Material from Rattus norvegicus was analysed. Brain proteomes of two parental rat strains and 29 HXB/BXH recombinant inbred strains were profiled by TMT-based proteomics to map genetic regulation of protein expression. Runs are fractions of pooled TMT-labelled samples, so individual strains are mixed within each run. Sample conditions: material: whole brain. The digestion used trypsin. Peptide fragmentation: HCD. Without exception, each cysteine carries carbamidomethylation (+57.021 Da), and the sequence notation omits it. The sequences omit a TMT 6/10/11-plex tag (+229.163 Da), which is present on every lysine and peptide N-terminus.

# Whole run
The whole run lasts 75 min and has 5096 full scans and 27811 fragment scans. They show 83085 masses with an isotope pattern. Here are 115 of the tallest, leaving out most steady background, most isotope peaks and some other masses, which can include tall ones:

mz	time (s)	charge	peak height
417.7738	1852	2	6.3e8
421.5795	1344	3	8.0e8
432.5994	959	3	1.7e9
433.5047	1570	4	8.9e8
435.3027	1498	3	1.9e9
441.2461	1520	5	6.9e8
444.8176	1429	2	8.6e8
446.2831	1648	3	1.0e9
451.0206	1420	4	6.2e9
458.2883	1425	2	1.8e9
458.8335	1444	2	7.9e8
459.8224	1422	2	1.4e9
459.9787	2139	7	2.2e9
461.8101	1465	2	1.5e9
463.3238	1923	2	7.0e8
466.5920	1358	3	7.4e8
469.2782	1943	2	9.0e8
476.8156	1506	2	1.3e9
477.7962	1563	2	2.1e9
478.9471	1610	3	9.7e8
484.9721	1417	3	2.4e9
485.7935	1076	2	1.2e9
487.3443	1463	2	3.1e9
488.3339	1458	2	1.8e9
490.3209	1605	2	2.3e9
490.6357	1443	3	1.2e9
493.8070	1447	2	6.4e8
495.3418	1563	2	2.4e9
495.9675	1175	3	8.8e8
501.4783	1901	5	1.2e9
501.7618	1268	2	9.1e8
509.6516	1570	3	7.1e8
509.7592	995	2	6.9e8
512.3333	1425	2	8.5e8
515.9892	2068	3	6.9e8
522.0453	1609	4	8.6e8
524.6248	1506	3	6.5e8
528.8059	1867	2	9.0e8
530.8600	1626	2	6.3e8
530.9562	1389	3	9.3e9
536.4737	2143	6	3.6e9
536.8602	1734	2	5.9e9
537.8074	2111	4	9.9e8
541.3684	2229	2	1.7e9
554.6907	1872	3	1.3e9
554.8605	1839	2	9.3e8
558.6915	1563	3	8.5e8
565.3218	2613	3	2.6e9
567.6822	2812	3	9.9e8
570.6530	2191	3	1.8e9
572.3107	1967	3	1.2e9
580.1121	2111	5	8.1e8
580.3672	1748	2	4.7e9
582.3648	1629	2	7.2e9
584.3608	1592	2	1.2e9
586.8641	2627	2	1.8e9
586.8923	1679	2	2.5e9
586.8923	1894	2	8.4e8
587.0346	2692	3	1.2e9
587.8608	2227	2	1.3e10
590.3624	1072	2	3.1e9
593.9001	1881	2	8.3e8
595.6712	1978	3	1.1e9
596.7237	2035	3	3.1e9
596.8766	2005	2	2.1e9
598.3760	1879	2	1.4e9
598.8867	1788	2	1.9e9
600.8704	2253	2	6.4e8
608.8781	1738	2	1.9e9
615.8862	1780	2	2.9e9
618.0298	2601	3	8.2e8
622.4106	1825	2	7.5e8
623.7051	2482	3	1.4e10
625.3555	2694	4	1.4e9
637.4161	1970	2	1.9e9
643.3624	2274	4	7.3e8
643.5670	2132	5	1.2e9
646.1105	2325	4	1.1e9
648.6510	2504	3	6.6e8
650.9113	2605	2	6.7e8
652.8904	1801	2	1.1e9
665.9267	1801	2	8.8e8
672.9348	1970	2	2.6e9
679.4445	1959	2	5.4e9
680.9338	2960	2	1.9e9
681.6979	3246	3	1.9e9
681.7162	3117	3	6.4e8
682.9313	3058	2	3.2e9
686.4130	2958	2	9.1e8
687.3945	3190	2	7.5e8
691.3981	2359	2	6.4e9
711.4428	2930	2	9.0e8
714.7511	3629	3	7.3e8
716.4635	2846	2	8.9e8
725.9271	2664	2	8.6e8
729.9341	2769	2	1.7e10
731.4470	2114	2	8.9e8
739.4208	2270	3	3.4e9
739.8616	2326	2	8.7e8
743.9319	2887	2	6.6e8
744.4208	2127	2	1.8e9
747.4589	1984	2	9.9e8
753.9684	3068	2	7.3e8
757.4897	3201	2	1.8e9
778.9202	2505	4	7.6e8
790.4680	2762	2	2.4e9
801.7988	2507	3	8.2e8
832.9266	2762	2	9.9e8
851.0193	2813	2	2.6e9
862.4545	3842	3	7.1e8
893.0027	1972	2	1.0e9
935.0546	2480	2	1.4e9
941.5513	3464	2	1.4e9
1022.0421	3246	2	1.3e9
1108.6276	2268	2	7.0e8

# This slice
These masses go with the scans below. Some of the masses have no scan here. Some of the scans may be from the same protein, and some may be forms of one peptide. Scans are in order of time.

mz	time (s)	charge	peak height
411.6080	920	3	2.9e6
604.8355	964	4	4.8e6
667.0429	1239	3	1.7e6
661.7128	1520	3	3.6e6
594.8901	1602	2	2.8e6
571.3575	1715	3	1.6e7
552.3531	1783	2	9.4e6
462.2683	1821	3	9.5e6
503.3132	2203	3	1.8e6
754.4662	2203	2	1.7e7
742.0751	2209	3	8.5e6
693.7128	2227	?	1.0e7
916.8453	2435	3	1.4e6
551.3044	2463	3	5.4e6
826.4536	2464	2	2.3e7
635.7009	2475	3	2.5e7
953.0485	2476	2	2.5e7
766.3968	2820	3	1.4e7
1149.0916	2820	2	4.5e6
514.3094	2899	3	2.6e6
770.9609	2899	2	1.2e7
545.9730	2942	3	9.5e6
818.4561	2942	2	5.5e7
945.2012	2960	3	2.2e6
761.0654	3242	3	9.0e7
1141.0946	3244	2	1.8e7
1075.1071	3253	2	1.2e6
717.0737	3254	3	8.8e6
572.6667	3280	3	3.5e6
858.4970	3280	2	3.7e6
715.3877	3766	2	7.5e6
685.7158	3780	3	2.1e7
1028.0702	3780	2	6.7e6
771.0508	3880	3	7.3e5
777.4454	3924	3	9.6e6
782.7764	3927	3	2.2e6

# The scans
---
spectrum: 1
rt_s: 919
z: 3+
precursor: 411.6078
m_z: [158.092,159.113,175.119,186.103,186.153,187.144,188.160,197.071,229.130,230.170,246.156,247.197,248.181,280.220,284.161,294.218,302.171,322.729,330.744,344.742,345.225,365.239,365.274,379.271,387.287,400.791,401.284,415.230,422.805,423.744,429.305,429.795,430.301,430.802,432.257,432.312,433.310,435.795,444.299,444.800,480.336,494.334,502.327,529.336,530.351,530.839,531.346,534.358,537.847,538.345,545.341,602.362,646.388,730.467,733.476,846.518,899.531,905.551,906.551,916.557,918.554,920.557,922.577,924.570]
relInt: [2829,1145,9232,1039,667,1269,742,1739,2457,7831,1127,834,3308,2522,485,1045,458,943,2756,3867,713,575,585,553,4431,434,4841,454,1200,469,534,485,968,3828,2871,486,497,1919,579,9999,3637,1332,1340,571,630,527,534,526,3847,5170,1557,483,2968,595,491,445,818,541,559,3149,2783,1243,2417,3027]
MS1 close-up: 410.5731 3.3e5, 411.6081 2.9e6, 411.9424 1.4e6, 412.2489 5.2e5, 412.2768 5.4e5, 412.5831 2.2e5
Call: KTISVAR [0.99]
Protein: Prolow-density lipoprotein receptor-related protein 1 (Lrp1, G3V928)
Peak labels: 175.12 y1; 246.16 y2; 345.23 y3; 432.26 y4; 545.34 y5; 646.39 y6; 294.22 b1 2+; 344.74 b2 2+; 401.28 b3 2+; 444.80 b4 2+; 494.33 b5 2+; 158.09 y1-NH3; 229.13 y2-NH3; 415.23 y4-NH3; 435.80 b4-H2O 2+; 284.16 internal TIS-H2O; 302.17 internal TIS; 230.17 tag ion

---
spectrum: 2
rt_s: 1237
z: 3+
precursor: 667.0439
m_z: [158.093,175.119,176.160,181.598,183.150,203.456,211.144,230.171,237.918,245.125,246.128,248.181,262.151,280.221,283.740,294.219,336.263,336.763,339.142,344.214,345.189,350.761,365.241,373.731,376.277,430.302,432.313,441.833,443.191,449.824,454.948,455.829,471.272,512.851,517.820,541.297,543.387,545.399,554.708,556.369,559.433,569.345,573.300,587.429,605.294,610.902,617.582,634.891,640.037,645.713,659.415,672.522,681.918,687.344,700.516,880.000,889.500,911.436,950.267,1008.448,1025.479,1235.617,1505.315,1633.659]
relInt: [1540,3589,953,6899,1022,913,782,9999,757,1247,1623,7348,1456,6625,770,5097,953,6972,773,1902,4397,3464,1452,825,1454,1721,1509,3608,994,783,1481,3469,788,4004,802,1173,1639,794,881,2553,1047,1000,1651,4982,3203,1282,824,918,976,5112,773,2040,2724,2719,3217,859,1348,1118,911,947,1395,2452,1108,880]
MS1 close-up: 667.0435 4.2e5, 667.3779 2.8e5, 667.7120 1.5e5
Call: KIPLNSHNLDM(ox)SR [0.99]
Protein: Ermin (Ermn, Q5RJL0)
Peak labels: 175.12 y1; 262.15 y2; 587.43 b1; 294.22 b1 2+; 700.52 b2; 350.76 b2 2+; 455.83 b4 2+; 512.85 b5 2+; 556.37 b6 2+; 681.92 b8 2+; 158.09 y1-NH3; 245.13 y2-NH3; 345.19 y3-CH4SO; 573.30 y5-CH4SO; 687.34 y6-CH4SO; 911.44 y8-CH4SO; 1025.48 y9-CH4SO; 1235.62 y11-CH4SO; 559.43 a1; 672.52 a2; 645.71 prec-CH4SO 3+; 339.14 internal NSH; 230.17 tag ion

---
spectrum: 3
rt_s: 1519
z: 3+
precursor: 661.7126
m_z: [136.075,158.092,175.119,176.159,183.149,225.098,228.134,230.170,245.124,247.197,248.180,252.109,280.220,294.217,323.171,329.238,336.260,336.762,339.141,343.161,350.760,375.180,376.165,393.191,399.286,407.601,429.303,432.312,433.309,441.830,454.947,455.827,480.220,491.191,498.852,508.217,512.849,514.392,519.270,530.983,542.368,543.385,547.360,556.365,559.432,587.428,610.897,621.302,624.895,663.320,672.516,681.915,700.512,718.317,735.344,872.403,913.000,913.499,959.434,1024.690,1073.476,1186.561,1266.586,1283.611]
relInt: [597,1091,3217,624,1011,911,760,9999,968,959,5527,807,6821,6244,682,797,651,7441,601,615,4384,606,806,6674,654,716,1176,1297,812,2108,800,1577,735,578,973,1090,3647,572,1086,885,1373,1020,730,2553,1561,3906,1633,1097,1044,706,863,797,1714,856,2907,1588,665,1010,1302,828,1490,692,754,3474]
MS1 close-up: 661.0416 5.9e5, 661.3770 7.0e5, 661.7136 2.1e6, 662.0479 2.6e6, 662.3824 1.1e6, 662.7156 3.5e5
Relative to scan 2, the neutral mass is about 15.99 Da lighter. The peaks in common include scan 2's b1 2+, b2, b2 2+, b4 2+, b5 2+, b6 2+, b8 2+ and y1.
Call: KIPLNSHNLDMSR [0.99]
Protein: Ermin (Ermn, Q5RJL0)
Peak labels: 175.12 y1; 393.19 y3; 508.22 y4; 621.30 y5; 735.34 y6; 872.40 y7; 959.43 y8; 480.22 y8 2+; 1073.48 y9; 1186.56 y10; 1283.61 y11; 587.43 b1; 294.22 b1 2+; 700.51 b2; 350.76 b2 2+; 399.29 b3 2+; 455.83 b4 2+; 1024.69 b5; 512.85 b5 2+; 556.37 b6 2+; 624.90 b7 2+; 681.92 b8 2+; 158.09 y1-NH3; 245.12 y2-NH3; 375.18 y3-H2O; 376.17 y3-NH3; 491.19 y4-NH3; 718.32 y6-NH3; 1266.59 y11-NH3; 547.36 b6-H2O 2+; 559.43 a1; 672.52 a2; 225.10 internal SH; 228.13 internal LN; 252.11 internal HN; 339.14 internal NSH; 343.16 internal NLD; 663.32 internal PLNSHN; 230.17 tag ion

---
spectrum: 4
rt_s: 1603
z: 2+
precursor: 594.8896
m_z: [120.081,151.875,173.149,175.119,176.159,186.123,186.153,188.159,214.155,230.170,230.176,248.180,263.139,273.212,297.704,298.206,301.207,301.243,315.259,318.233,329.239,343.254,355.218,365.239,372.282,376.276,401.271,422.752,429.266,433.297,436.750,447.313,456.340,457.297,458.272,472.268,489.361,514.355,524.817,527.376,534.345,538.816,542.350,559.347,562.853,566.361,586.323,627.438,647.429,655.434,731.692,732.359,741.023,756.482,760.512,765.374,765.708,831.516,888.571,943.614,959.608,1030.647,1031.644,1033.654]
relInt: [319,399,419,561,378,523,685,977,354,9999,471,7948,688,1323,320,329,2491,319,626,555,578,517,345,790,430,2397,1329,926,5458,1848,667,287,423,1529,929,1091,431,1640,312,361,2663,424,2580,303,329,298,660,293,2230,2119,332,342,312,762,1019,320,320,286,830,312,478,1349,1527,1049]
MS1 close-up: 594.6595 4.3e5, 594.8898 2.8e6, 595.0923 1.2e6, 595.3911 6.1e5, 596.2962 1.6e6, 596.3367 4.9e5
Call: AQILTGK [0.99]
Protein: Integral membrane protein 2 (Itm2a, A0ABZ3NND9)
Peak labels: 376.28 y1; 433.30 y2; 534.35 y3; 647.43 y4; 760.51 y5; 888.57 y6; 301.21 b1; 429.27 b2; 542.35 b3; 655.43 b4; 756.48 b5; 273.21 a1; 401.27 a2; 514.36 a3; 627.44 a4; 230.17 tag ion

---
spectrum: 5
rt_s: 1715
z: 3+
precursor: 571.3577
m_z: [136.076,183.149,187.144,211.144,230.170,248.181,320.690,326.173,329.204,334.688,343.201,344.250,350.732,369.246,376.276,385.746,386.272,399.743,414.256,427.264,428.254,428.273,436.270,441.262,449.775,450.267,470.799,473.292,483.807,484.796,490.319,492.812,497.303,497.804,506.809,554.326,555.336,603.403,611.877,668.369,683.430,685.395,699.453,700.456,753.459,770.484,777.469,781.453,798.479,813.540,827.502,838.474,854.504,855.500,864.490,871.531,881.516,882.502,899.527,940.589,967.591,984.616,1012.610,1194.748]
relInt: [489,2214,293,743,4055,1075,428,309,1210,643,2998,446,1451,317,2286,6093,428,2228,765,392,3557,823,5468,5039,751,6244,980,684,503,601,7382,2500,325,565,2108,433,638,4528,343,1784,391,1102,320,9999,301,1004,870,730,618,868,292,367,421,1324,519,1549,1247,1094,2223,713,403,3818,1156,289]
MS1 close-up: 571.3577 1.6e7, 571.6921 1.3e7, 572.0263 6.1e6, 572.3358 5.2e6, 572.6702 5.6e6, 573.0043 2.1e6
Call: RQGNLTLPLNK [0.99]
Protein: NAD kinase 2, mitochondrial (Nadk2, Q1HCL7)
Peak labels: 376.28 y1; 490.32 y2; 603.40 y3; 700.46 y4; 350.73 y4 2+; 813.54 y5; 386.27 b1; 685.40 b4; 343.20 b4 2+; 798.48 b5; 399.74 b5 2+; 899.53 b6; 450.27 b6 2+; 1012.61 b7; 506.81 b7 2+; 555.34 b8 2+; 611.88 b9 2+; 473.29 y2-NH3; 683.43 y4-NH3; 497.30 b2-NH3; 554.33 b3-NH3; 668.37 b4-NH3; 334.69 b4-NH3 2+; 781.45 b5-NH3; 881.52 b6-H2O; 882.50 b6-NH3; 441.26 b6-H2O 2+; 497.80 b7-H2O 2+; 770.48 a5; 871.53 a6; 984.62 a7; 183.15 internal LP-CO; 211.14 internal LP; 230.17 tag ion

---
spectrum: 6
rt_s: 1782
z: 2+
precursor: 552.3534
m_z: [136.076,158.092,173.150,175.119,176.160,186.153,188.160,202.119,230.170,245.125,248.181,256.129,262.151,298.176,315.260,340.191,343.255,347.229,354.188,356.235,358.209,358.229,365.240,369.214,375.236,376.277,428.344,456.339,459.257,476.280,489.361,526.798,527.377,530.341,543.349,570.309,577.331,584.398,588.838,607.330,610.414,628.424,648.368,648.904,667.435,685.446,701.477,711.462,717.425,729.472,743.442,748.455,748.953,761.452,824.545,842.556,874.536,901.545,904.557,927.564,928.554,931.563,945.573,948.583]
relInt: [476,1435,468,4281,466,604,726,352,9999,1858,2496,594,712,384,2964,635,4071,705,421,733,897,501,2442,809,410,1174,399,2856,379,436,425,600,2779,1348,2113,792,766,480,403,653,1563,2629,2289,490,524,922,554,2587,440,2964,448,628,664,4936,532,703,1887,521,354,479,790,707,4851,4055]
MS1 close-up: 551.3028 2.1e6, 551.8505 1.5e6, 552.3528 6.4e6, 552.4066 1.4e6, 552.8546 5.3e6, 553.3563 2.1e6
Call: IIATTLSR [0.99]
Protein: mitogen-activated protein kinase kinase kinase (Map3k5, A0A8I6AEL0)
Peak labels: 175.12 y1; 262.15 y2; 375.24 y3; 476.28 y4; 577.33 y5; 648.37 y6; 761.45 y7; 343.26 b1; 456.34 b2; 527.38 b3; 628.42 b4; 729.47 b5; 842.56 b6; 158.09 y1-NH3; 245.13 y2-NH3; 358.21 y3-NH3; 459.26 y4-NH3; 743.44 y7-H2O; 610.41 b4-H2O; 711.46 b5-H2O; 824.55 b6-H2O; 315.26 a1; 428.34 a2; 701.48 a5; 543.35 prec-H2O 2+; 230.17 tag ion

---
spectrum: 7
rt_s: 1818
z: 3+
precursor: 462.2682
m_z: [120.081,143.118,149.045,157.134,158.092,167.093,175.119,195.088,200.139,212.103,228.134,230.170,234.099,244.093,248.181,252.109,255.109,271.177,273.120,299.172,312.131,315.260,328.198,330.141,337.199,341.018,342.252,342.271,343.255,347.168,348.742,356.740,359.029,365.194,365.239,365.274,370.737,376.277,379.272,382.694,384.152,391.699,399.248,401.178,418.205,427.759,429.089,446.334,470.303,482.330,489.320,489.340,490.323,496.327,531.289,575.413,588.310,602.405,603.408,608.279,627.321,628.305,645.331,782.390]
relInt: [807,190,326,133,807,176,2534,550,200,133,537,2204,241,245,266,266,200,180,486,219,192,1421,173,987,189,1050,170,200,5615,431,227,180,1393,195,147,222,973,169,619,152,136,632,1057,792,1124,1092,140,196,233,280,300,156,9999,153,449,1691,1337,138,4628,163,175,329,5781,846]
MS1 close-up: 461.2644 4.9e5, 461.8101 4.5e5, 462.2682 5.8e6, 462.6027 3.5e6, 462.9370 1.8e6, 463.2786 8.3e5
Call: LFIHGGLAGDR [0.99]
Protein: Rab9 effector protein with kelch motifs (Rabepk, Q4V8F4)
Peak labels: 175.12 y1; 347.17 y3; 418.21 y4; 531.29 y5; 588.31 y6; 645.33 y7; 782.39 y8; 391.70 y8 2+; 343.26 b1; 490.32 b2; 603.41 b3; 370.74 b4 2+; 399.25 b5 2+; 427.76 b6 2+; 158.09 y1-NH3; 273.12 y2-NH3; 330.14 y3-NH3; 401.18 y4-NH3; 627.32 y7-H2O; 628.31 y7-NH3; 382.69 y8-H2O 2+; 315.26 a1; 575.41 a3; 167.09 internal HG-CO; 195.09 internal HG; 228.13 internal GGL; 244.09 internal AGD; 252.11 internal HGG; 299.17 internal GGLA; 365.19 internal IHGG; 120.08 immonium F; 230.17 tag ion

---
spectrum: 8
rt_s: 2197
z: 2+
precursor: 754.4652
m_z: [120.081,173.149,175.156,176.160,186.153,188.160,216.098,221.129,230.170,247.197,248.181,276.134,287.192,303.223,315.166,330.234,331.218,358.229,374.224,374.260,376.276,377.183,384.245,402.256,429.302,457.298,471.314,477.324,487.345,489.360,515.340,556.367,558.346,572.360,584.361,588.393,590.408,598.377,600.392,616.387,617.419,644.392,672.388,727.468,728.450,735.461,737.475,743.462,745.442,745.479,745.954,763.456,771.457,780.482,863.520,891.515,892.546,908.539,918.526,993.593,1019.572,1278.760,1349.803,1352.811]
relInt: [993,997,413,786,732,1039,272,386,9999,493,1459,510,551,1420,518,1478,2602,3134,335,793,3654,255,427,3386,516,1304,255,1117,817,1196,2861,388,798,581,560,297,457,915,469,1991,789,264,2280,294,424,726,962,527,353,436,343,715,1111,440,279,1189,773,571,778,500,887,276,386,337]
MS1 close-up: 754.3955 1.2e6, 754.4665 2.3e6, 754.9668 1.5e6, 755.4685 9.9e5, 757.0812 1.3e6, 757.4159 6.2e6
Call: TALTFQQIK [0.99]
Protein: Carbohydrate sulfotransferase 2 (rCG_25901, A6I254)
Peak labels: 376.28 y1; 489.36 y2; 617.42 y3; 745.48 y4; 892.55 y5; 993.59 y6; 331.22 b1; 402.26 b2; 515.34 b3; 616.39 b4; 763.46 b5; 891.52 b6; 1019.57 b7; 600.39 y3-NH3; 727.47 y4-H2O; 728.45 y4-NH3; 384.25 b2-H2O; 598.38 b4-H2O; 745.44 b5-H2O; 303.22 a1; 374.26 a2; 487.35 a3; 588.39 a4; 735.46 a5; 863.52 a6; 745.95 prec-NH3 2+; 276.13 internal FQ; 377.18 internal TFQ; 120.08 immonium F; 230.17 tag ion

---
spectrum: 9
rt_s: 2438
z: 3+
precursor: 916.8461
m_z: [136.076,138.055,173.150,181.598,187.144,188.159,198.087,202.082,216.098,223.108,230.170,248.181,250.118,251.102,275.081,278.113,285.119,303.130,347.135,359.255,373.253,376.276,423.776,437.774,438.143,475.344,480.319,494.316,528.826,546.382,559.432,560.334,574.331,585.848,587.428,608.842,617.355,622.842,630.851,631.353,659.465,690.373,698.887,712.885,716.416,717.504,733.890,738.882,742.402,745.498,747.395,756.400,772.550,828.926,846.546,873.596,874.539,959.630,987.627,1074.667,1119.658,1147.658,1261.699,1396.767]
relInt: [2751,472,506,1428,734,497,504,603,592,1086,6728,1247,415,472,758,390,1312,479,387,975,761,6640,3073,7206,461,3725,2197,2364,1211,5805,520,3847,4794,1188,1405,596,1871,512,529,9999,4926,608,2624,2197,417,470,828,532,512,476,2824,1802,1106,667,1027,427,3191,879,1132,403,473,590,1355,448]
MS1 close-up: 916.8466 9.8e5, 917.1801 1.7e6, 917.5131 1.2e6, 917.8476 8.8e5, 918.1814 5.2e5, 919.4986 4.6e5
Call: KGTEICNYSYSNTILAVK [0.98]
Protein: WD repeat domain phosphoinositide-interacting protein 2 (Wipi2, Q6AY57)
Peak labels: 376.28 y1; 475.34 y2; 546.38 y3; 659.47 y4; 772.55 y5; 873.60 y6; 1074.67 y8; 587.43 b1; 745.50 b3; 373.25 b3 2+; 874.54 b4; 437.77 b4 2+; 987.63 b5; 494.32 b5 2+; 1147.66 b6; 574.33 b6 2+; 1261.70 b7; 631.35 b7 2+; 712.89 b8 2+; 756.40 b9 2+; 622.84 b7-NH3 2+; 747.40 b9-H2O 2+; 828.93 b10-H2O 2+; 559.43 a1; 717.50 a3; 846.55 a4; 959.63 a5; 1119.66 a6; 198.09 internal NT-H2O; 202.08 internal SN; 216.10 internal NT; 223.11 internal YS-CO; 250.12 internal NY-CO; 251.10 internal YS; 275.08 internal CN; 278.11 internal NY; 285.12 internal SNT-H2O; 303.13 internal SNT; 438.14 internal CNY; 136.08 immonium Y; 230.17 tag ion

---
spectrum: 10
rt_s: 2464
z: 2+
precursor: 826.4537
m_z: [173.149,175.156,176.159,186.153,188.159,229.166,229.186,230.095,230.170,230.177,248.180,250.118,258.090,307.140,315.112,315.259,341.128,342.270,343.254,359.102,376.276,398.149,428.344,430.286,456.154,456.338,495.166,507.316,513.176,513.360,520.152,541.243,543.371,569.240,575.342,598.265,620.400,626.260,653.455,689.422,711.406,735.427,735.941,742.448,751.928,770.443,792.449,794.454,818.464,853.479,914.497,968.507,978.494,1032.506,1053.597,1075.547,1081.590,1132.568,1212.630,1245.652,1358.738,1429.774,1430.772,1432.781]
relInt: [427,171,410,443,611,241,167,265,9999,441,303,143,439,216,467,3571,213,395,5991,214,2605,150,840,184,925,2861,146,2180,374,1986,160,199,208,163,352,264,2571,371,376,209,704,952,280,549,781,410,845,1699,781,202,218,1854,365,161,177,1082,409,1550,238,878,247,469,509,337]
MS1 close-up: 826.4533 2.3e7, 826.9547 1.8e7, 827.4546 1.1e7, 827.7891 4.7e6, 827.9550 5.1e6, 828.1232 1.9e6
Call: LLGPCM(ox)DIMK [0.99]
Protein: cAMP-dependent protein kinase type II-alpha regulatory subunit (Prkar2a, P12368)
Peak labels: 376.28 y1; 507.32 y2; 620.40 y3; 735.43 y4; 343.25 b1; 456.34 b2; 513.36 b3; 770.44 b5; 1032.51 b7; 818.46 y5-CH4SO; 978.49 y6-CH4SO; 1075.55 y7-CH4SO; 1132.57 y8-CH4SO; 1245.65 y9-CH4SO; 853.48 b6-CH4SO; 968.51 b7-CH4SO; 1081.59 b8-CH4SO; 1212.63 b9-CH4SO; 315.26 a1; 428.34 a2; 742.45 a5; 794.45 prec-CH4SO 2+; 230.10 internal PC-CO; 258.09 internal PC; 315.11 internal GPC; 520.15 internal PCM(ox)D; 230.17 tag ion

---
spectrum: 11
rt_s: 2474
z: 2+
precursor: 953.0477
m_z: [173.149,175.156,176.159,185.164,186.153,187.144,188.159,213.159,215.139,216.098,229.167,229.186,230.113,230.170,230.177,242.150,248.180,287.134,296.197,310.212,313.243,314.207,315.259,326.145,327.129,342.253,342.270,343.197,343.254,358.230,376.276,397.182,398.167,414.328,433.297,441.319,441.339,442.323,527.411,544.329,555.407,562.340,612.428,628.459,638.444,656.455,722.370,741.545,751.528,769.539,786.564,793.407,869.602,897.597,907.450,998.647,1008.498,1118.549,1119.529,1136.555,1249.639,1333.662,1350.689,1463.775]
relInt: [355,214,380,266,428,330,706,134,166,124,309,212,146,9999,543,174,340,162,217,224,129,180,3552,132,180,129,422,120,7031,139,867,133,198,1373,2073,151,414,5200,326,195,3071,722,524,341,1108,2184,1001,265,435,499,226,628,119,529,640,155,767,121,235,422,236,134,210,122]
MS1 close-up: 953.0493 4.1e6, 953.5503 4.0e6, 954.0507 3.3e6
Call: LVLTLQTNACEGK [0.99]
Protein: Neuroendocrine convertase 2 (Pcsk2, P28841)
Peak labels: 376.28 y1; 433.30 y2; 562.34 y3; 722.37 y4; 793.41 y5; 907.45 y6; 1008.50 y7; 1136.56 y8; 1249.64 y9; 1350.69 y10; 1463.78 y11; 343.25 b1; 442.32 b2; 555.41 b3; 656.46 b4; 769.54 b5; 897.60 b6; 998.65 b7; 544.33 y3-H2O; 1118.55 y8-H2O; 1119.53 y8-NH3; 1333.66 y10-NH3; 638.44 b4-H2O; 751.53 b5-H2O; 315.26 a1; 414.33 a2; 527.41 a3; 628.46 a4; 741.55 a5; 869.60 a6; 185.16 internal VL-CO; 187.14 internal LT-CO; 213.16 internal VL; 215.14 internal LT; 216.10 internal TN; 230.11 internal QT; 242.15 internal LQ; 287.13 internal TNA; 296.20 internal VLT-H2O; 314.21 internal VLT; 343.20 internal TLQ; 230.17 tag ion

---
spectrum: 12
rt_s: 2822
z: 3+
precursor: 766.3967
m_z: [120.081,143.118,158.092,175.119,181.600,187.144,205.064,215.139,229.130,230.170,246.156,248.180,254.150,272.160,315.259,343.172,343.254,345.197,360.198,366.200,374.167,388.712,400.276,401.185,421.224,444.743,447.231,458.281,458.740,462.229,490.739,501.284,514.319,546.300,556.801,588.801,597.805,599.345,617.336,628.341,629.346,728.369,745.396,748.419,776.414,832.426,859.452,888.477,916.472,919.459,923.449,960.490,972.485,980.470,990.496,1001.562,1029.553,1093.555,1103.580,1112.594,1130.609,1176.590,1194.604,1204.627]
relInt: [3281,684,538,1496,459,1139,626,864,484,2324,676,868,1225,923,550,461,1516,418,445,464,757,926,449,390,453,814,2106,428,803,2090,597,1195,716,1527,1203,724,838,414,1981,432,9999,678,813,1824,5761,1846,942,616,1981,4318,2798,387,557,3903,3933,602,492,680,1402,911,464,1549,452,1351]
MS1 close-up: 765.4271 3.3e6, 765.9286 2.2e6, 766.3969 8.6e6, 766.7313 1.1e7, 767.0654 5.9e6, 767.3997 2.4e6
Call: LGNDFM(ox)GLTLASSQAVSNAR [0.99]
Protein: Glyoxalase domain-containing protein 4 (Glod4, Q5I0D1)
Peak labels: 175.12 y1; 246.16 y2; 360.20 y3; 447.23 y4; 546.30 y5; 617.34 y6; 745.40 y7; 832.43 y8; 919.46 y9; 990.50 y10; 1103.58 y11; 1204.63 y12; 343.25 b1; 400.28 b2; 514.32 b3; 629.35 b4; 776.41 b5; 923.45 b6; 980.47 b7; 1093.56 b8; 1194.60 b9; 158.09 y1-NH3; 229.13 y2-NH3; 343.17 y3-NH3; 728.37 y7-NH3; 972.49 y10-H2O; 859.45 b6-CH4SO; 916.47 b7-CH4SO; 1029.55 b8-CH4SO; 1130.61 b9-CH4SO; 1176.59 b9-H2O; 315.26 a1; 748.42 a5; 187.14 internal LT-CO; 205.06 internal M(ox)G; 215.14 internal LT; 254.15 internal GLT-H2O; 272.16 internal GLT; 374.17 internal ASSQ; 120.08 immonium F; 230.17 tag ion

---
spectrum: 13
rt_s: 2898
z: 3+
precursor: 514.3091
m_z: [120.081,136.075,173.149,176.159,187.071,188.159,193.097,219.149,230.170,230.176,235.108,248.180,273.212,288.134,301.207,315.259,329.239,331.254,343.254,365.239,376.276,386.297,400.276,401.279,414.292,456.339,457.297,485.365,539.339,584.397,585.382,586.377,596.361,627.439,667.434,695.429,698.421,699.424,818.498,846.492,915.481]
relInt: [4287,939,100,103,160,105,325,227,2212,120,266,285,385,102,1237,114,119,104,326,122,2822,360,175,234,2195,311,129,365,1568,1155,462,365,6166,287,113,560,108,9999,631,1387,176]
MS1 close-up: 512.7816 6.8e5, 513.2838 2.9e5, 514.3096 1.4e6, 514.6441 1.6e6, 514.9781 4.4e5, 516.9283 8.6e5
Call: ALVADFVGYK [0.99]
Protein: Bcl2-like 2 (Bcl2l2, A0ABK0KYJ0)
Peak labels: 376.28 y1; 539.34 y2; 596.36 y3; 695.43 y4; 301.21 b1; 414.29 b2; 584.40 b4; 699.42 b5; 846.49 b6; 273.21 a1; 386.30 a2; 485.37 a3; 818.50 a6; 187.07 internal AD; 120.08 immonium F; 136.08 immonium Y; 230.17 tag ion

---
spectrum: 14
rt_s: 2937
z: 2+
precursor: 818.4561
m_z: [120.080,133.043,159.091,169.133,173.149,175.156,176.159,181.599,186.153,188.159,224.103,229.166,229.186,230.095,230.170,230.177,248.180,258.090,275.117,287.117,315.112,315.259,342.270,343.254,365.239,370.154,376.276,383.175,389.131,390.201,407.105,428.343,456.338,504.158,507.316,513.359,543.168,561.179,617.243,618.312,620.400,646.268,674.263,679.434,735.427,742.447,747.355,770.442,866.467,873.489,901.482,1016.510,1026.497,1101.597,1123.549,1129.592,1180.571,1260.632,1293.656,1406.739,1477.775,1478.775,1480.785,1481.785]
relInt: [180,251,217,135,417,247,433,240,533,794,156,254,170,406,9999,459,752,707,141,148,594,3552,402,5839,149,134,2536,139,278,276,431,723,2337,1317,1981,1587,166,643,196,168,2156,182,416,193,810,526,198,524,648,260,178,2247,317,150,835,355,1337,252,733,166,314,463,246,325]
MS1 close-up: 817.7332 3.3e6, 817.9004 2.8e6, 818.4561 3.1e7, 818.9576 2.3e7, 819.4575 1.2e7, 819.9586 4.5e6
Compared with scan 10, the neutral mass is about 16.00 Da lighter. The peaks in common include scan 10's b1, b2, b3, b5, y1, y2, y3 and y4. Moved by the same mass: that scan's b7 to 1016.51.
Call: LLGPCMDIMK [0.99]
Protein: cAMP-dependent protein kinase type II-alpha regulatory subunit (Prkar2a, P12368)
Peak labels: 376.28 y1; 507.32 y2; 620.40 y3; 735.43 y4; 866.47 y5; 1026.50 y6; 1123.55 y7; 1180.57 y8; 1293.66 y9; 343.25 b1; 456.34 b2; 513.36 b3; 770.44 b5; 901.48 b6; 1016.51 b7; 1129.59 b8; 1260.63 b9; 315.26 a1; 428.34 a2; 742.45 a5; 873.49 a6; 1101.60 a8; 230.10 internal PC-CO; 258.09 internal PC; 315.11 internal GPC; 389.13 internal PCM; 407.11 internal CMD; 504.16 internal PCMD; 617.24 internal PCMDI; 133.04 immonium C(cam); 230.17 tag ion

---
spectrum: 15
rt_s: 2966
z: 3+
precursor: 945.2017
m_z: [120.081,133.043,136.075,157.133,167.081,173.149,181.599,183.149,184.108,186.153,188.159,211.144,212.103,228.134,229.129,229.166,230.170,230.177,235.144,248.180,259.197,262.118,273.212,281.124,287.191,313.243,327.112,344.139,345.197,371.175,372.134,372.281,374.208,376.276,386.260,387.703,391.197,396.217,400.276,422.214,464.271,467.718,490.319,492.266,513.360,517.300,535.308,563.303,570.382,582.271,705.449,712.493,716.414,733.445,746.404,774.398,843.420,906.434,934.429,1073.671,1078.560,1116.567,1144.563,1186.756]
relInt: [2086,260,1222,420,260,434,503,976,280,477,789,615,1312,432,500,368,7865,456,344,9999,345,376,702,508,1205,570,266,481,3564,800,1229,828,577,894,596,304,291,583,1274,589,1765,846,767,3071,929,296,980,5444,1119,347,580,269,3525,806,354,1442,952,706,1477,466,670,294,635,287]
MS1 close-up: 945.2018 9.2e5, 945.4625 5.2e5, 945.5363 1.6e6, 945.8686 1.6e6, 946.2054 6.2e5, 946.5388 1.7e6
Call: DFAPNCPLYVQILKPENK [0.99]
Protein: Potassium channel subfamily T member 1 (Kcnt1, Q9Z258) (or a close relative)
Peak labels: 376.28 y1; 490.32 y2; 716.41 y4; 1073.67 y5; 1186.76 y6; 345.20 b1; 492.27 b2; 563.30 b3; 774.40 b5; 934.43 b6; 1144.56 b8; 705.45 y8-H2O 2+; 464.27 a2; 535.31 a3; 746.40 a5; 906.43 a6; 1116.57 a8; 371.18 internal CPL; 372.13 internal PNC; 374.21 internal PLY; 391.20 internal YVQ; 582.27 internal PNCPL; 712.49 internal QILK; 120.08 immonium F; 133.04 immonium C(cam); 136.08 immonium Y; 230.17 tag ion

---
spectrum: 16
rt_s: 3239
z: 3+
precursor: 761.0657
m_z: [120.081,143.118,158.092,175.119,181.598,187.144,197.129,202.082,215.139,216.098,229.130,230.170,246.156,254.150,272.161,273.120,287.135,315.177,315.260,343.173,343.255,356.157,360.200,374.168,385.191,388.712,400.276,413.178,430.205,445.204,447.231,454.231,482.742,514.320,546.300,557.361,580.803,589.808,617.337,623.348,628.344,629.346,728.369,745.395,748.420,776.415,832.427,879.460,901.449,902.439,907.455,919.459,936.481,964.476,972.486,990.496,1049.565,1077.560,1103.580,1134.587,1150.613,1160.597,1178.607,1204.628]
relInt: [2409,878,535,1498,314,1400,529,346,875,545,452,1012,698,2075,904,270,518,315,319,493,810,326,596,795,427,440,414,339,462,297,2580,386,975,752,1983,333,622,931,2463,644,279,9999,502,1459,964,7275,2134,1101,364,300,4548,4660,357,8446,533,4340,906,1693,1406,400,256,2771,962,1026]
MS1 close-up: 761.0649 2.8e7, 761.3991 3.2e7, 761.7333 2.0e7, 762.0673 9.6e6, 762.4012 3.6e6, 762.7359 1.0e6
Compared with scan 12, this peptide measures about 15.99 Da lighter. Shared peaks include that scan's y5, y6, y7, y8, y9, y10, y11 and y12. Moved by the same mass: that scan's b6 to 907.46, b7 to 964.48, b8 to 1077.56, b9 to 1178.61.
Call: LGNDFMGLTLASSQAVSNAR [0.99]
Protein: Glyoxalase domain-containing protein 4 (Glod4, Q5I0D1)
Peak labels: 175.12 y1; 246.16 y2; 360.20 y3; 447.23 y4; 546.30 y5; 617.34 y6; 745.40 y7; 832.43 y8; 919.46 y9; 990.50 y10; 1103.58 y11; 1204.63 y12; 343.26 b1; 400.28 b2; 514.32 b3; 629.35 b4; 776.42 b5; 907.46 b6; 964.48 b7; 1077.56 b8; 1178.61 b9; 158.09 y1-NH3; 229.13 y2-NH3; 343.17 y3-NH3; 430.21 y4-NH3; 728.37 y7-NH3; 901.45 y9-H2O; 902.44 y9-NH3; 972.49 y10-H2O; 1160.60 b9-H2O; 315.26 a1; 748.42 a5; 879.46 a6; 936.48 a7; 1049.57 a8; 1150.61 a9; 187.14 internal LT-CO; 197.13 internal LT-H2O; 202.08 internal SN; 215.14 internal LT; 216.10 internal SQ; 254.15 internal GLT-H2O; 272.16 internal GLT; 273.12 internal SNA; 287.14 internal SQA; 374.17 internal ASSQ; 120.08 immonium F; 230.17 tag ion

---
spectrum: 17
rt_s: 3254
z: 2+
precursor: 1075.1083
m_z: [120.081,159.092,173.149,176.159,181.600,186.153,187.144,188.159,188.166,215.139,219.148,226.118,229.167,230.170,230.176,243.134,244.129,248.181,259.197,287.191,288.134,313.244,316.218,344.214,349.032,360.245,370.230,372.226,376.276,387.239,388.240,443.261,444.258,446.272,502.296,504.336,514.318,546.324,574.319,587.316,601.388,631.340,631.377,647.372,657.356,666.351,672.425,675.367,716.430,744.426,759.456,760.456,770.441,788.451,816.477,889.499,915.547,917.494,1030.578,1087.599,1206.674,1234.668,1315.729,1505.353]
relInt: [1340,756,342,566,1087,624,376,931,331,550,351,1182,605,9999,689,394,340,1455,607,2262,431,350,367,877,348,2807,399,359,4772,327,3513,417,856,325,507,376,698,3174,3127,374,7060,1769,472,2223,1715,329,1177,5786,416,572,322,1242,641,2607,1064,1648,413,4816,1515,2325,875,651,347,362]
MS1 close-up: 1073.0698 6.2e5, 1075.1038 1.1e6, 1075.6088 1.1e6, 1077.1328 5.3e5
Call: GTWTLELGFVGSAPQK [0.99]
Protein: Neuroendocrine convertase 2 (Pcsk2, P28841)
Peak labels: 376.28 y1; 504.34 y2; 601.39 y3; 672.43 y4; 759.46 y5; 816.48 y6; 915.55 y7; 287.19 b1; 388.24 b2; 574.32 b3; 675.37 b4; 788.45 b5; 917.49 b6; 1030.58 b7; 1087.60 b8; 1234.67 b9; 370.23 b2-H2O; 657.36 b4-H2O; 770.44 b5-H2O; 1315.73 b10-H2O; 259.20 a1; 360.25 a2; 546.32 a3; 647.37 a4; 760.46 a5; 889.50 a6; 1206.67 a9; 187.14 internal TL-CO; 215.14 internal TL; 226.12 internal PQ; 243.13 internal LE; 244.13 internal VGS; 288.13 internal TW; 120.08 immonium F; 159.09 immonium W; 230.17 tag ion

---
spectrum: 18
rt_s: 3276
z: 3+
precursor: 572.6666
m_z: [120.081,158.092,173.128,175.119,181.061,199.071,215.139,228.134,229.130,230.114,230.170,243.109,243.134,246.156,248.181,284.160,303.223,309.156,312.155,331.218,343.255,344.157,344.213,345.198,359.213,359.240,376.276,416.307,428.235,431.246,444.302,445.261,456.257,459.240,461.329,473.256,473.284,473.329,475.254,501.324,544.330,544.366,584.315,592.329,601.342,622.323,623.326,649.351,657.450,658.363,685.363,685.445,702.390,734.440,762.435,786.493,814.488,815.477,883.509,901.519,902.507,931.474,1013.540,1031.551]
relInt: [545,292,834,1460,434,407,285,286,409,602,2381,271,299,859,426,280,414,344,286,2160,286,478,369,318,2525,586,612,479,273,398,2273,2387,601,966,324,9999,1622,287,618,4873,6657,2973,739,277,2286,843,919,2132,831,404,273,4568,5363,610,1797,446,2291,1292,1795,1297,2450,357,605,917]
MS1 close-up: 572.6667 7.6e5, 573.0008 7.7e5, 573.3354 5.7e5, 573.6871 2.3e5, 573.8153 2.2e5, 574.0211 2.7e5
Call: TLGALESLTQNLAR [0.99]
Protein: Matrilin-4 (Matn4_predicted, A6JX79)
Peak labels: 175.12 y1; 246.16 y2; 359.24 y3; 473.28 y4; 601.34 y5; 702.39 y6; 815.48 y7; 902.51 y8; 1031.55 y9; 331.22 b1; 444.30 b2; 501.32 b3; 685.45 b5; 814.49 b6; 901.52 b7; 158.09 y1-NH3; 229.13 y2-NH3; 456.26 y4-NH3; 584.32 y5-NH3; 685.36 y6-NH3; 1013.54 y9-H2O; 883.51 b7-H2O; 303.22 a1; 416.31 a2; 473.33 a3; 657.45 a5; 786.49 a6; 215.14 internal LT; 228.13 internal NL; 230.11 internal TQ; 243.11 internal QN; 243.13 internal LE; 344.16 internal TQN; 230.17 tag ion

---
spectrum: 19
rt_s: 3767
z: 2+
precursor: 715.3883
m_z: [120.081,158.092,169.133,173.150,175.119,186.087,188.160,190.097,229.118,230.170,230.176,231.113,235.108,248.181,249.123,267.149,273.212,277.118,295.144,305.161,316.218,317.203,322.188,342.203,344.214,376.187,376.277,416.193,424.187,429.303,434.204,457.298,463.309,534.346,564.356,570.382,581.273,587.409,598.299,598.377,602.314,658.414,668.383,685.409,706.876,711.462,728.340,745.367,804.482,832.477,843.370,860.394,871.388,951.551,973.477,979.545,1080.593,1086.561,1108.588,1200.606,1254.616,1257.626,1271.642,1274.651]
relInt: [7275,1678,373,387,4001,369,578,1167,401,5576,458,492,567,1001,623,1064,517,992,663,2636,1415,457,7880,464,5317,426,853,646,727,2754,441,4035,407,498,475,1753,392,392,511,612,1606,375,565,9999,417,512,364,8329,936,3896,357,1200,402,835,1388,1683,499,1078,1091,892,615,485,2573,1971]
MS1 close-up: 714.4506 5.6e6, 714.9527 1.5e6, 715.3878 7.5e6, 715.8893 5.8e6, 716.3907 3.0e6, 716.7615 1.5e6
Call: NIIDFFEFR [0.99]
Protein: Palmitoyltransferase ZDHHC17 (Zdhhc17, E9PTT0)
Peak labels: 175.12 y1; 322.19 y2; 598.30 y4; 745.37 y5; 860.39 y6; 973.48 y7; 1086.56 y8; 344.21 b1; 457.30 b2; 570.38 b3; 685.41 b4; 832.48 b5; 979.55 b6; 1108.59 b7; 158.09 y1-NH3; 305.16 y2-NH3; 434.20 y3-NH3; 581.27 y4-NH3; 728.34 y5-NH3; 843.37 y6-NH3; 668.38 b4-NH3; 316.22 a1; 429.30 a2; 804.48 a5; 951.55 a6; 1080.59 a7; 706.88 prec-NH3 2+; 229.12 internal ID; 249.12 internal FE-CO; 267.15 internal FF-CO; 277.12 internal FE; 295.14 internal FF; 342.20 internal IID; 376.19 internal IDF; 424.19 internal FFE; 120.08 immonium F; 230.17 tag ion

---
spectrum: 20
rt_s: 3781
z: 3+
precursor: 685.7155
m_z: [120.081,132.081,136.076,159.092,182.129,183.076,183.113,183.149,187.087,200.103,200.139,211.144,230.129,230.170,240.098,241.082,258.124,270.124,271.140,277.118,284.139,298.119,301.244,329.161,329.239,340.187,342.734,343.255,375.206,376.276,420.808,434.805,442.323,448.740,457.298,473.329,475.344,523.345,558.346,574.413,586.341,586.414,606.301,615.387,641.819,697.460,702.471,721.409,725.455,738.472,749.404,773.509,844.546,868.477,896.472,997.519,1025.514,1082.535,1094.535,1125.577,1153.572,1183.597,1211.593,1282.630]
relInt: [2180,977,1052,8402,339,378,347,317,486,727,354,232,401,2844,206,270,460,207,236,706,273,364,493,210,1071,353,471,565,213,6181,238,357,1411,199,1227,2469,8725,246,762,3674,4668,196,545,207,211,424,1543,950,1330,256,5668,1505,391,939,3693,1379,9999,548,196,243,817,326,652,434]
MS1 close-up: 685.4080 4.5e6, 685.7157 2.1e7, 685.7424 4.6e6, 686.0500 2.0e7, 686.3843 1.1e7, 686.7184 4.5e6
Call: VQEYFEWAAQVVK [0.99]
Protein: Guanosine-3',5'-bis(diphosphate) 3'-pyrophosphohydrolase MESH1 (Hddc3, A0A8I5ZQC5)
Peak labels: 376.28 y1; 475.34 y2; 574.41 y3; 702.47 y4; 773.51 y5; 844.55 y6; 329.24 b1; 457.30 b2; 586.34 b3; 749.40 b4; 896.47 b5; 1025.51 b6; 1211.59 b7; 1282.63 b8; 301.24 a1; 558.35 a3; 721.41 a4; 868.48 a5; 997.52 a6; 1183.60 a7; 200.10 internal AQ; 230.13 internal WA-CO; 258.12 internal WA; 271.14 internal AAQ; 277.12 internal FE; 329.16 internal WAA; 120.08 immonium F; 136.08 immonium Y; 159.09 immonium W; 230.17 tag ion

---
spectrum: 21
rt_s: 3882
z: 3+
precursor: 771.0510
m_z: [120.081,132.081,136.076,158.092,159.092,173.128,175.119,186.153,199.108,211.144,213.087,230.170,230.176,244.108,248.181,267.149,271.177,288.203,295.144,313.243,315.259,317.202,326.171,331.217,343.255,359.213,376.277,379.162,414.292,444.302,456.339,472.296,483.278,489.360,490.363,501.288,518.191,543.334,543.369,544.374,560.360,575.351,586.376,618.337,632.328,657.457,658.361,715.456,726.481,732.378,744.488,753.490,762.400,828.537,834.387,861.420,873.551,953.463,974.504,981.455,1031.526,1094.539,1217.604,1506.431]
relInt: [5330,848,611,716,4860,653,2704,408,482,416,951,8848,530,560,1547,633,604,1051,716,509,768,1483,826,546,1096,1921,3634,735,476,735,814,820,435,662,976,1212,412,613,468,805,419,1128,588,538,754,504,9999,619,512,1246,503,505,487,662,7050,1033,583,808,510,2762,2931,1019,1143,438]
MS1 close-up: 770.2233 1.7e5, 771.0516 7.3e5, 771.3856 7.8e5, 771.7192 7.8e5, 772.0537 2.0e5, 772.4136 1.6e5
Call: SPSMSDFLWGLENSGWLR [0.99]
Protein: Myotubularin related protein 7 (Mtmr7, A0A8I6GGY0)
Peak labels: 175.12 y1; 288.20 y2; 618.34 y5; 732.38 y6; 861.42 y7; 974.50 y8; 1031.53 y9; 1217.60 y10; 317.20 b1; 501.29 b3; 632.33 b4; 834.39 b6; 981.46 b7; 1094.54 b8; 158.09 y1-NH3; 271.18 y2-NH3; 483.28 b3-H2O; 953.46 a7; 244.11 internal WG; 518.19 internal PSMSD; 120.08 immonium F; 159.09 immonium W; 230.17 tag ion

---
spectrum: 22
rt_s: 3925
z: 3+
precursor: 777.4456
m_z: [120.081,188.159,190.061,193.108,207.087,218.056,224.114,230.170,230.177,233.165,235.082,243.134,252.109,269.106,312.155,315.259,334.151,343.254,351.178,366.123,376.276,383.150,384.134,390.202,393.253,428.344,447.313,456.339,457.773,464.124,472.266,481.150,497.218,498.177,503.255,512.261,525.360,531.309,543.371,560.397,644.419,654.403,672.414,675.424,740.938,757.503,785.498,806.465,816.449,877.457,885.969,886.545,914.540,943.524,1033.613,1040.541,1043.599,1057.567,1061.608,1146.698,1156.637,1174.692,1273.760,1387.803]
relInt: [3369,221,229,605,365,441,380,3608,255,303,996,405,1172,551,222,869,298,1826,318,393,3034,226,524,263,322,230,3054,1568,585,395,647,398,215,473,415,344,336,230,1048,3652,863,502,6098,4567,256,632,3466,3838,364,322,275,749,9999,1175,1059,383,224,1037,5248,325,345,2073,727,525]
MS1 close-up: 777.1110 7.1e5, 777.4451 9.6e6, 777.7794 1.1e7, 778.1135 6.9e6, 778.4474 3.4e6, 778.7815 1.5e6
Call: LLSEIEFLVNHMDLAK [0.99]
Protein: Exocyst complex component 1 (Exoc1, A0A8I5ZLJ5)
Peak labels: 376.28 y1; 447.31 y2; 560.40 y3; 675.42 y4; 806.47 y5; 943.52 y6; 472.27 y6 2+; 1057.57 y7; 1156.64 y8; 343.25 b1; 456.34 b2; 543.37 b3; 672.41 b4; 785.50 b5; 914.54 b6; 1061.61 b7; 1174.69 b8; 1273.76 b9; 1387.80 b10; 885.97 b13 2+; 1040.54 y7-NH3; 525.36 b3-H2O; 654.40 b4-H2O; 1043.60 b7-H2O; 877.46 b13-NH3 2+; 315.26 a1; 428.34 a2; 644.42 a4; 757.50 a5; 886.55 a6; 1033.61 a7; 1146.70 a8; 224.11 internal NH-CO; 243.13 internal EI; 252.11 internal NH; 269.11 internal HM; 351.18 internal VNH; 383.15 internal NHM; 384.13 internal HMD; 390.20 internal IEF; 497.22 internal HMDL; 498.18 internal NHMD; 120.08 immonium F; 230.17 tag ion

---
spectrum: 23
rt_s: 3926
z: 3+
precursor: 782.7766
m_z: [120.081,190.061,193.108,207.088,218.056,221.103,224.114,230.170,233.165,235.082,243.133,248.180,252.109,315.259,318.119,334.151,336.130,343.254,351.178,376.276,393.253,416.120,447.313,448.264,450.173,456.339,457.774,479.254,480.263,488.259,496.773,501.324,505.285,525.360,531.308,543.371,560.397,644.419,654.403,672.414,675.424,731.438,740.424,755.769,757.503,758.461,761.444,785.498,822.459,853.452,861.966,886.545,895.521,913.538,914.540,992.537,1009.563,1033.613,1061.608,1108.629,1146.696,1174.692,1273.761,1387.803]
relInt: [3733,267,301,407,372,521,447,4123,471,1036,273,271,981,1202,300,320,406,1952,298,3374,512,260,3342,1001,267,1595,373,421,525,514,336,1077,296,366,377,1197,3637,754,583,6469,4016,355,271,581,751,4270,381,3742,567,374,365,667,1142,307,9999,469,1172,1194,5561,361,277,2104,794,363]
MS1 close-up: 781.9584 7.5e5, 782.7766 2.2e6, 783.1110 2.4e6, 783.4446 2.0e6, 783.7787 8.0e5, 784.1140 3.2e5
Compared with scan 22, this peptide measures about 15.99 Da heavier. Recurring here: scan 22's b7, b8, b9, b10, y1, y2, y3 and y4. Moved by the same mass, divided by the ion's charge: that scan's y5 to 822.46, y6 2+ to 480.26.
Call: LLSEIEFLVNHM(ox)DLAK [0.99]
Protein: Exocyst complex component 1 (Exoc1, A0A8I5ZLJ5)
Peak labels: 376.28 y1; 447.31 y2; 560.40 y3; 675.42 y4; 822.46 y5; 480.26 y6 2+; 343.25 b1; 456.34 b2; 543.37 b3; 672.41 b4; 785.50 b5; 914.54 b6; 1061.61 b7; 1174.69 b8; 1273.76 b9; 1387.80 b10; 758.46 y5-CH4SO; 895.52 y6-CH4SO; 448.26 y6-CH4SO 2+; 1009.56 y7-CH4SO; 1108.63 y8-CH4SO; 525.36 b3-H2O; 654.40 b4-H2O; 315.26 a1; 644.42 a4; 757.50 a5; 886.55 a6; 1033.61 a7; 1146.70 a8; 761.44 prec-CH4SO 3+; 224.11 internal NH-CO; 243.13 internal EI; 252.11 internal NH; 351.18 internal VNH; 120.08 immonium F; 230.17 tag ion

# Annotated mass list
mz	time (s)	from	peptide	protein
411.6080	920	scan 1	KTISVAR	Lrp1
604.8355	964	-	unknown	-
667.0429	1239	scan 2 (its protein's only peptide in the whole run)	KIPLNSHNLDM(ox)SR	Ermn (rests on one peptide)
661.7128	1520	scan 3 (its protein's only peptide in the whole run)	KIPLNSHNLDMSR	Ermn (rests on one peptide)
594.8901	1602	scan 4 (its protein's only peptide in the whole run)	AQILTGK	Itm2a (rests on one peptide)
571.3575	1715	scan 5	RQGNLTLPLNK	Nadk2
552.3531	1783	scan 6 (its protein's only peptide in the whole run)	IIATTLSR	Map3k5 (rests on one peptide)
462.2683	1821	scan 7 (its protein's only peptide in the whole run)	LFIHGGLAGDR	Rabepk (rests on one peptide)
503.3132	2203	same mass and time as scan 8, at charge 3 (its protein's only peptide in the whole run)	TALTFQQIK	Carbohydrate sulfotransferase 2 (A6I254) (rests on one peptide)
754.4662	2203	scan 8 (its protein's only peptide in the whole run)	TALTFQQIK	Carbohydrate sulfotransferase 2 (A6I254) (rests on one peptide)
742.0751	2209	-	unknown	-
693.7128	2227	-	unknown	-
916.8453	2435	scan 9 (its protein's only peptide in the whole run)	KGTEICNYSYSNTILAVK	Wipi2 (rests on one peptide)
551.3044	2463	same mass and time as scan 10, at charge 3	LLGPCM(ox)DIMK	Prkar2a
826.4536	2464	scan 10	LLGPCM(ox)DIMK	Prkar2a
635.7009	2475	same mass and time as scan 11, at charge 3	LVLTLQTNACEGK	Pcsk2
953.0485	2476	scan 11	LVLTLQTNACEGK	Pcsk2
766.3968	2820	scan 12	LGNDFM(ox)GLTLASSQAVSNAR	Glod4
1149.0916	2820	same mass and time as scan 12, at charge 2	LGNDFM(ox)GLTLASSQAVSNAR	Glod4
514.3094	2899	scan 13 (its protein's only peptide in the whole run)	ALVADFVGYK	Bcl2l2 (rests on one peptide)
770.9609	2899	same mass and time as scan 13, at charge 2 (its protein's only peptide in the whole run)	ALVADFVGYK	Bcl2l2 (rests on one peptide)
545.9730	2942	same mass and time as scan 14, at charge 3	LLGPCMDIMK	Prkar2a
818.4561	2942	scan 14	LLGPCMDIMK	Prkar2a
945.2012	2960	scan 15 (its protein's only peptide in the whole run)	DFAPNCPLYVQILKPENK	Kcnt1 (or a close relative) (rests on one peptide)
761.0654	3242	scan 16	LGNDFMGLTLASSQAVSNAR	Glod4
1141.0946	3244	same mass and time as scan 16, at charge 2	LGNDFMGLTLASSQAVSNAR	Glod4
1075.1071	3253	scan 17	GTWTLELGFVGSAPQK	Pcsk2
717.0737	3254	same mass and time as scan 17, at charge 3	GTWTLELGFVGSAPQK	Pcsk2
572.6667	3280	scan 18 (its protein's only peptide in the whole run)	TLGALESLTQNLAR	Matrilin-4 (A6JX79) (rests on one peptide)
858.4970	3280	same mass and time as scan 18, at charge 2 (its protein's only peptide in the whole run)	TLGALESLTQNLAR	Matrilin-4 (A6JX79) (rests on one peptide)
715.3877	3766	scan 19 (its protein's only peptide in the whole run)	NIIDFFEFR	Zdhhc17 (rests on one peptide)
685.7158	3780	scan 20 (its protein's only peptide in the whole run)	VQEYFEWAAQVVK	Hddc3 (rests on one peptide)
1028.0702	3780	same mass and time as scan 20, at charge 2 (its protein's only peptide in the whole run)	VQEYFEWAAQVVK	Hddc3 (rests on one peptide)
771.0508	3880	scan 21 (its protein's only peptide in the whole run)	SPSMSDFLWGLENSGWLR	Mtmr7 (rests on one peptide)
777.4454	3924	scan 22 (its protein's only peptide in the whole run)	LLSEIEFLVNHMDLAK	Exoc1 (rests on one peptide)
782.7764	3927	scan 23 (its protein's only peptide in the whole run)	LLSEIEFLVNHM(ox)DLAK	Exoc1 (rests on one peptide)

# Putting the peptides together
- Scans 11 and 17: 2 peptides of Neuroendocrine convertase 2 (Pcsk2, P28841). These scans cover residues 484-496 and 565-580 of its 637 residues.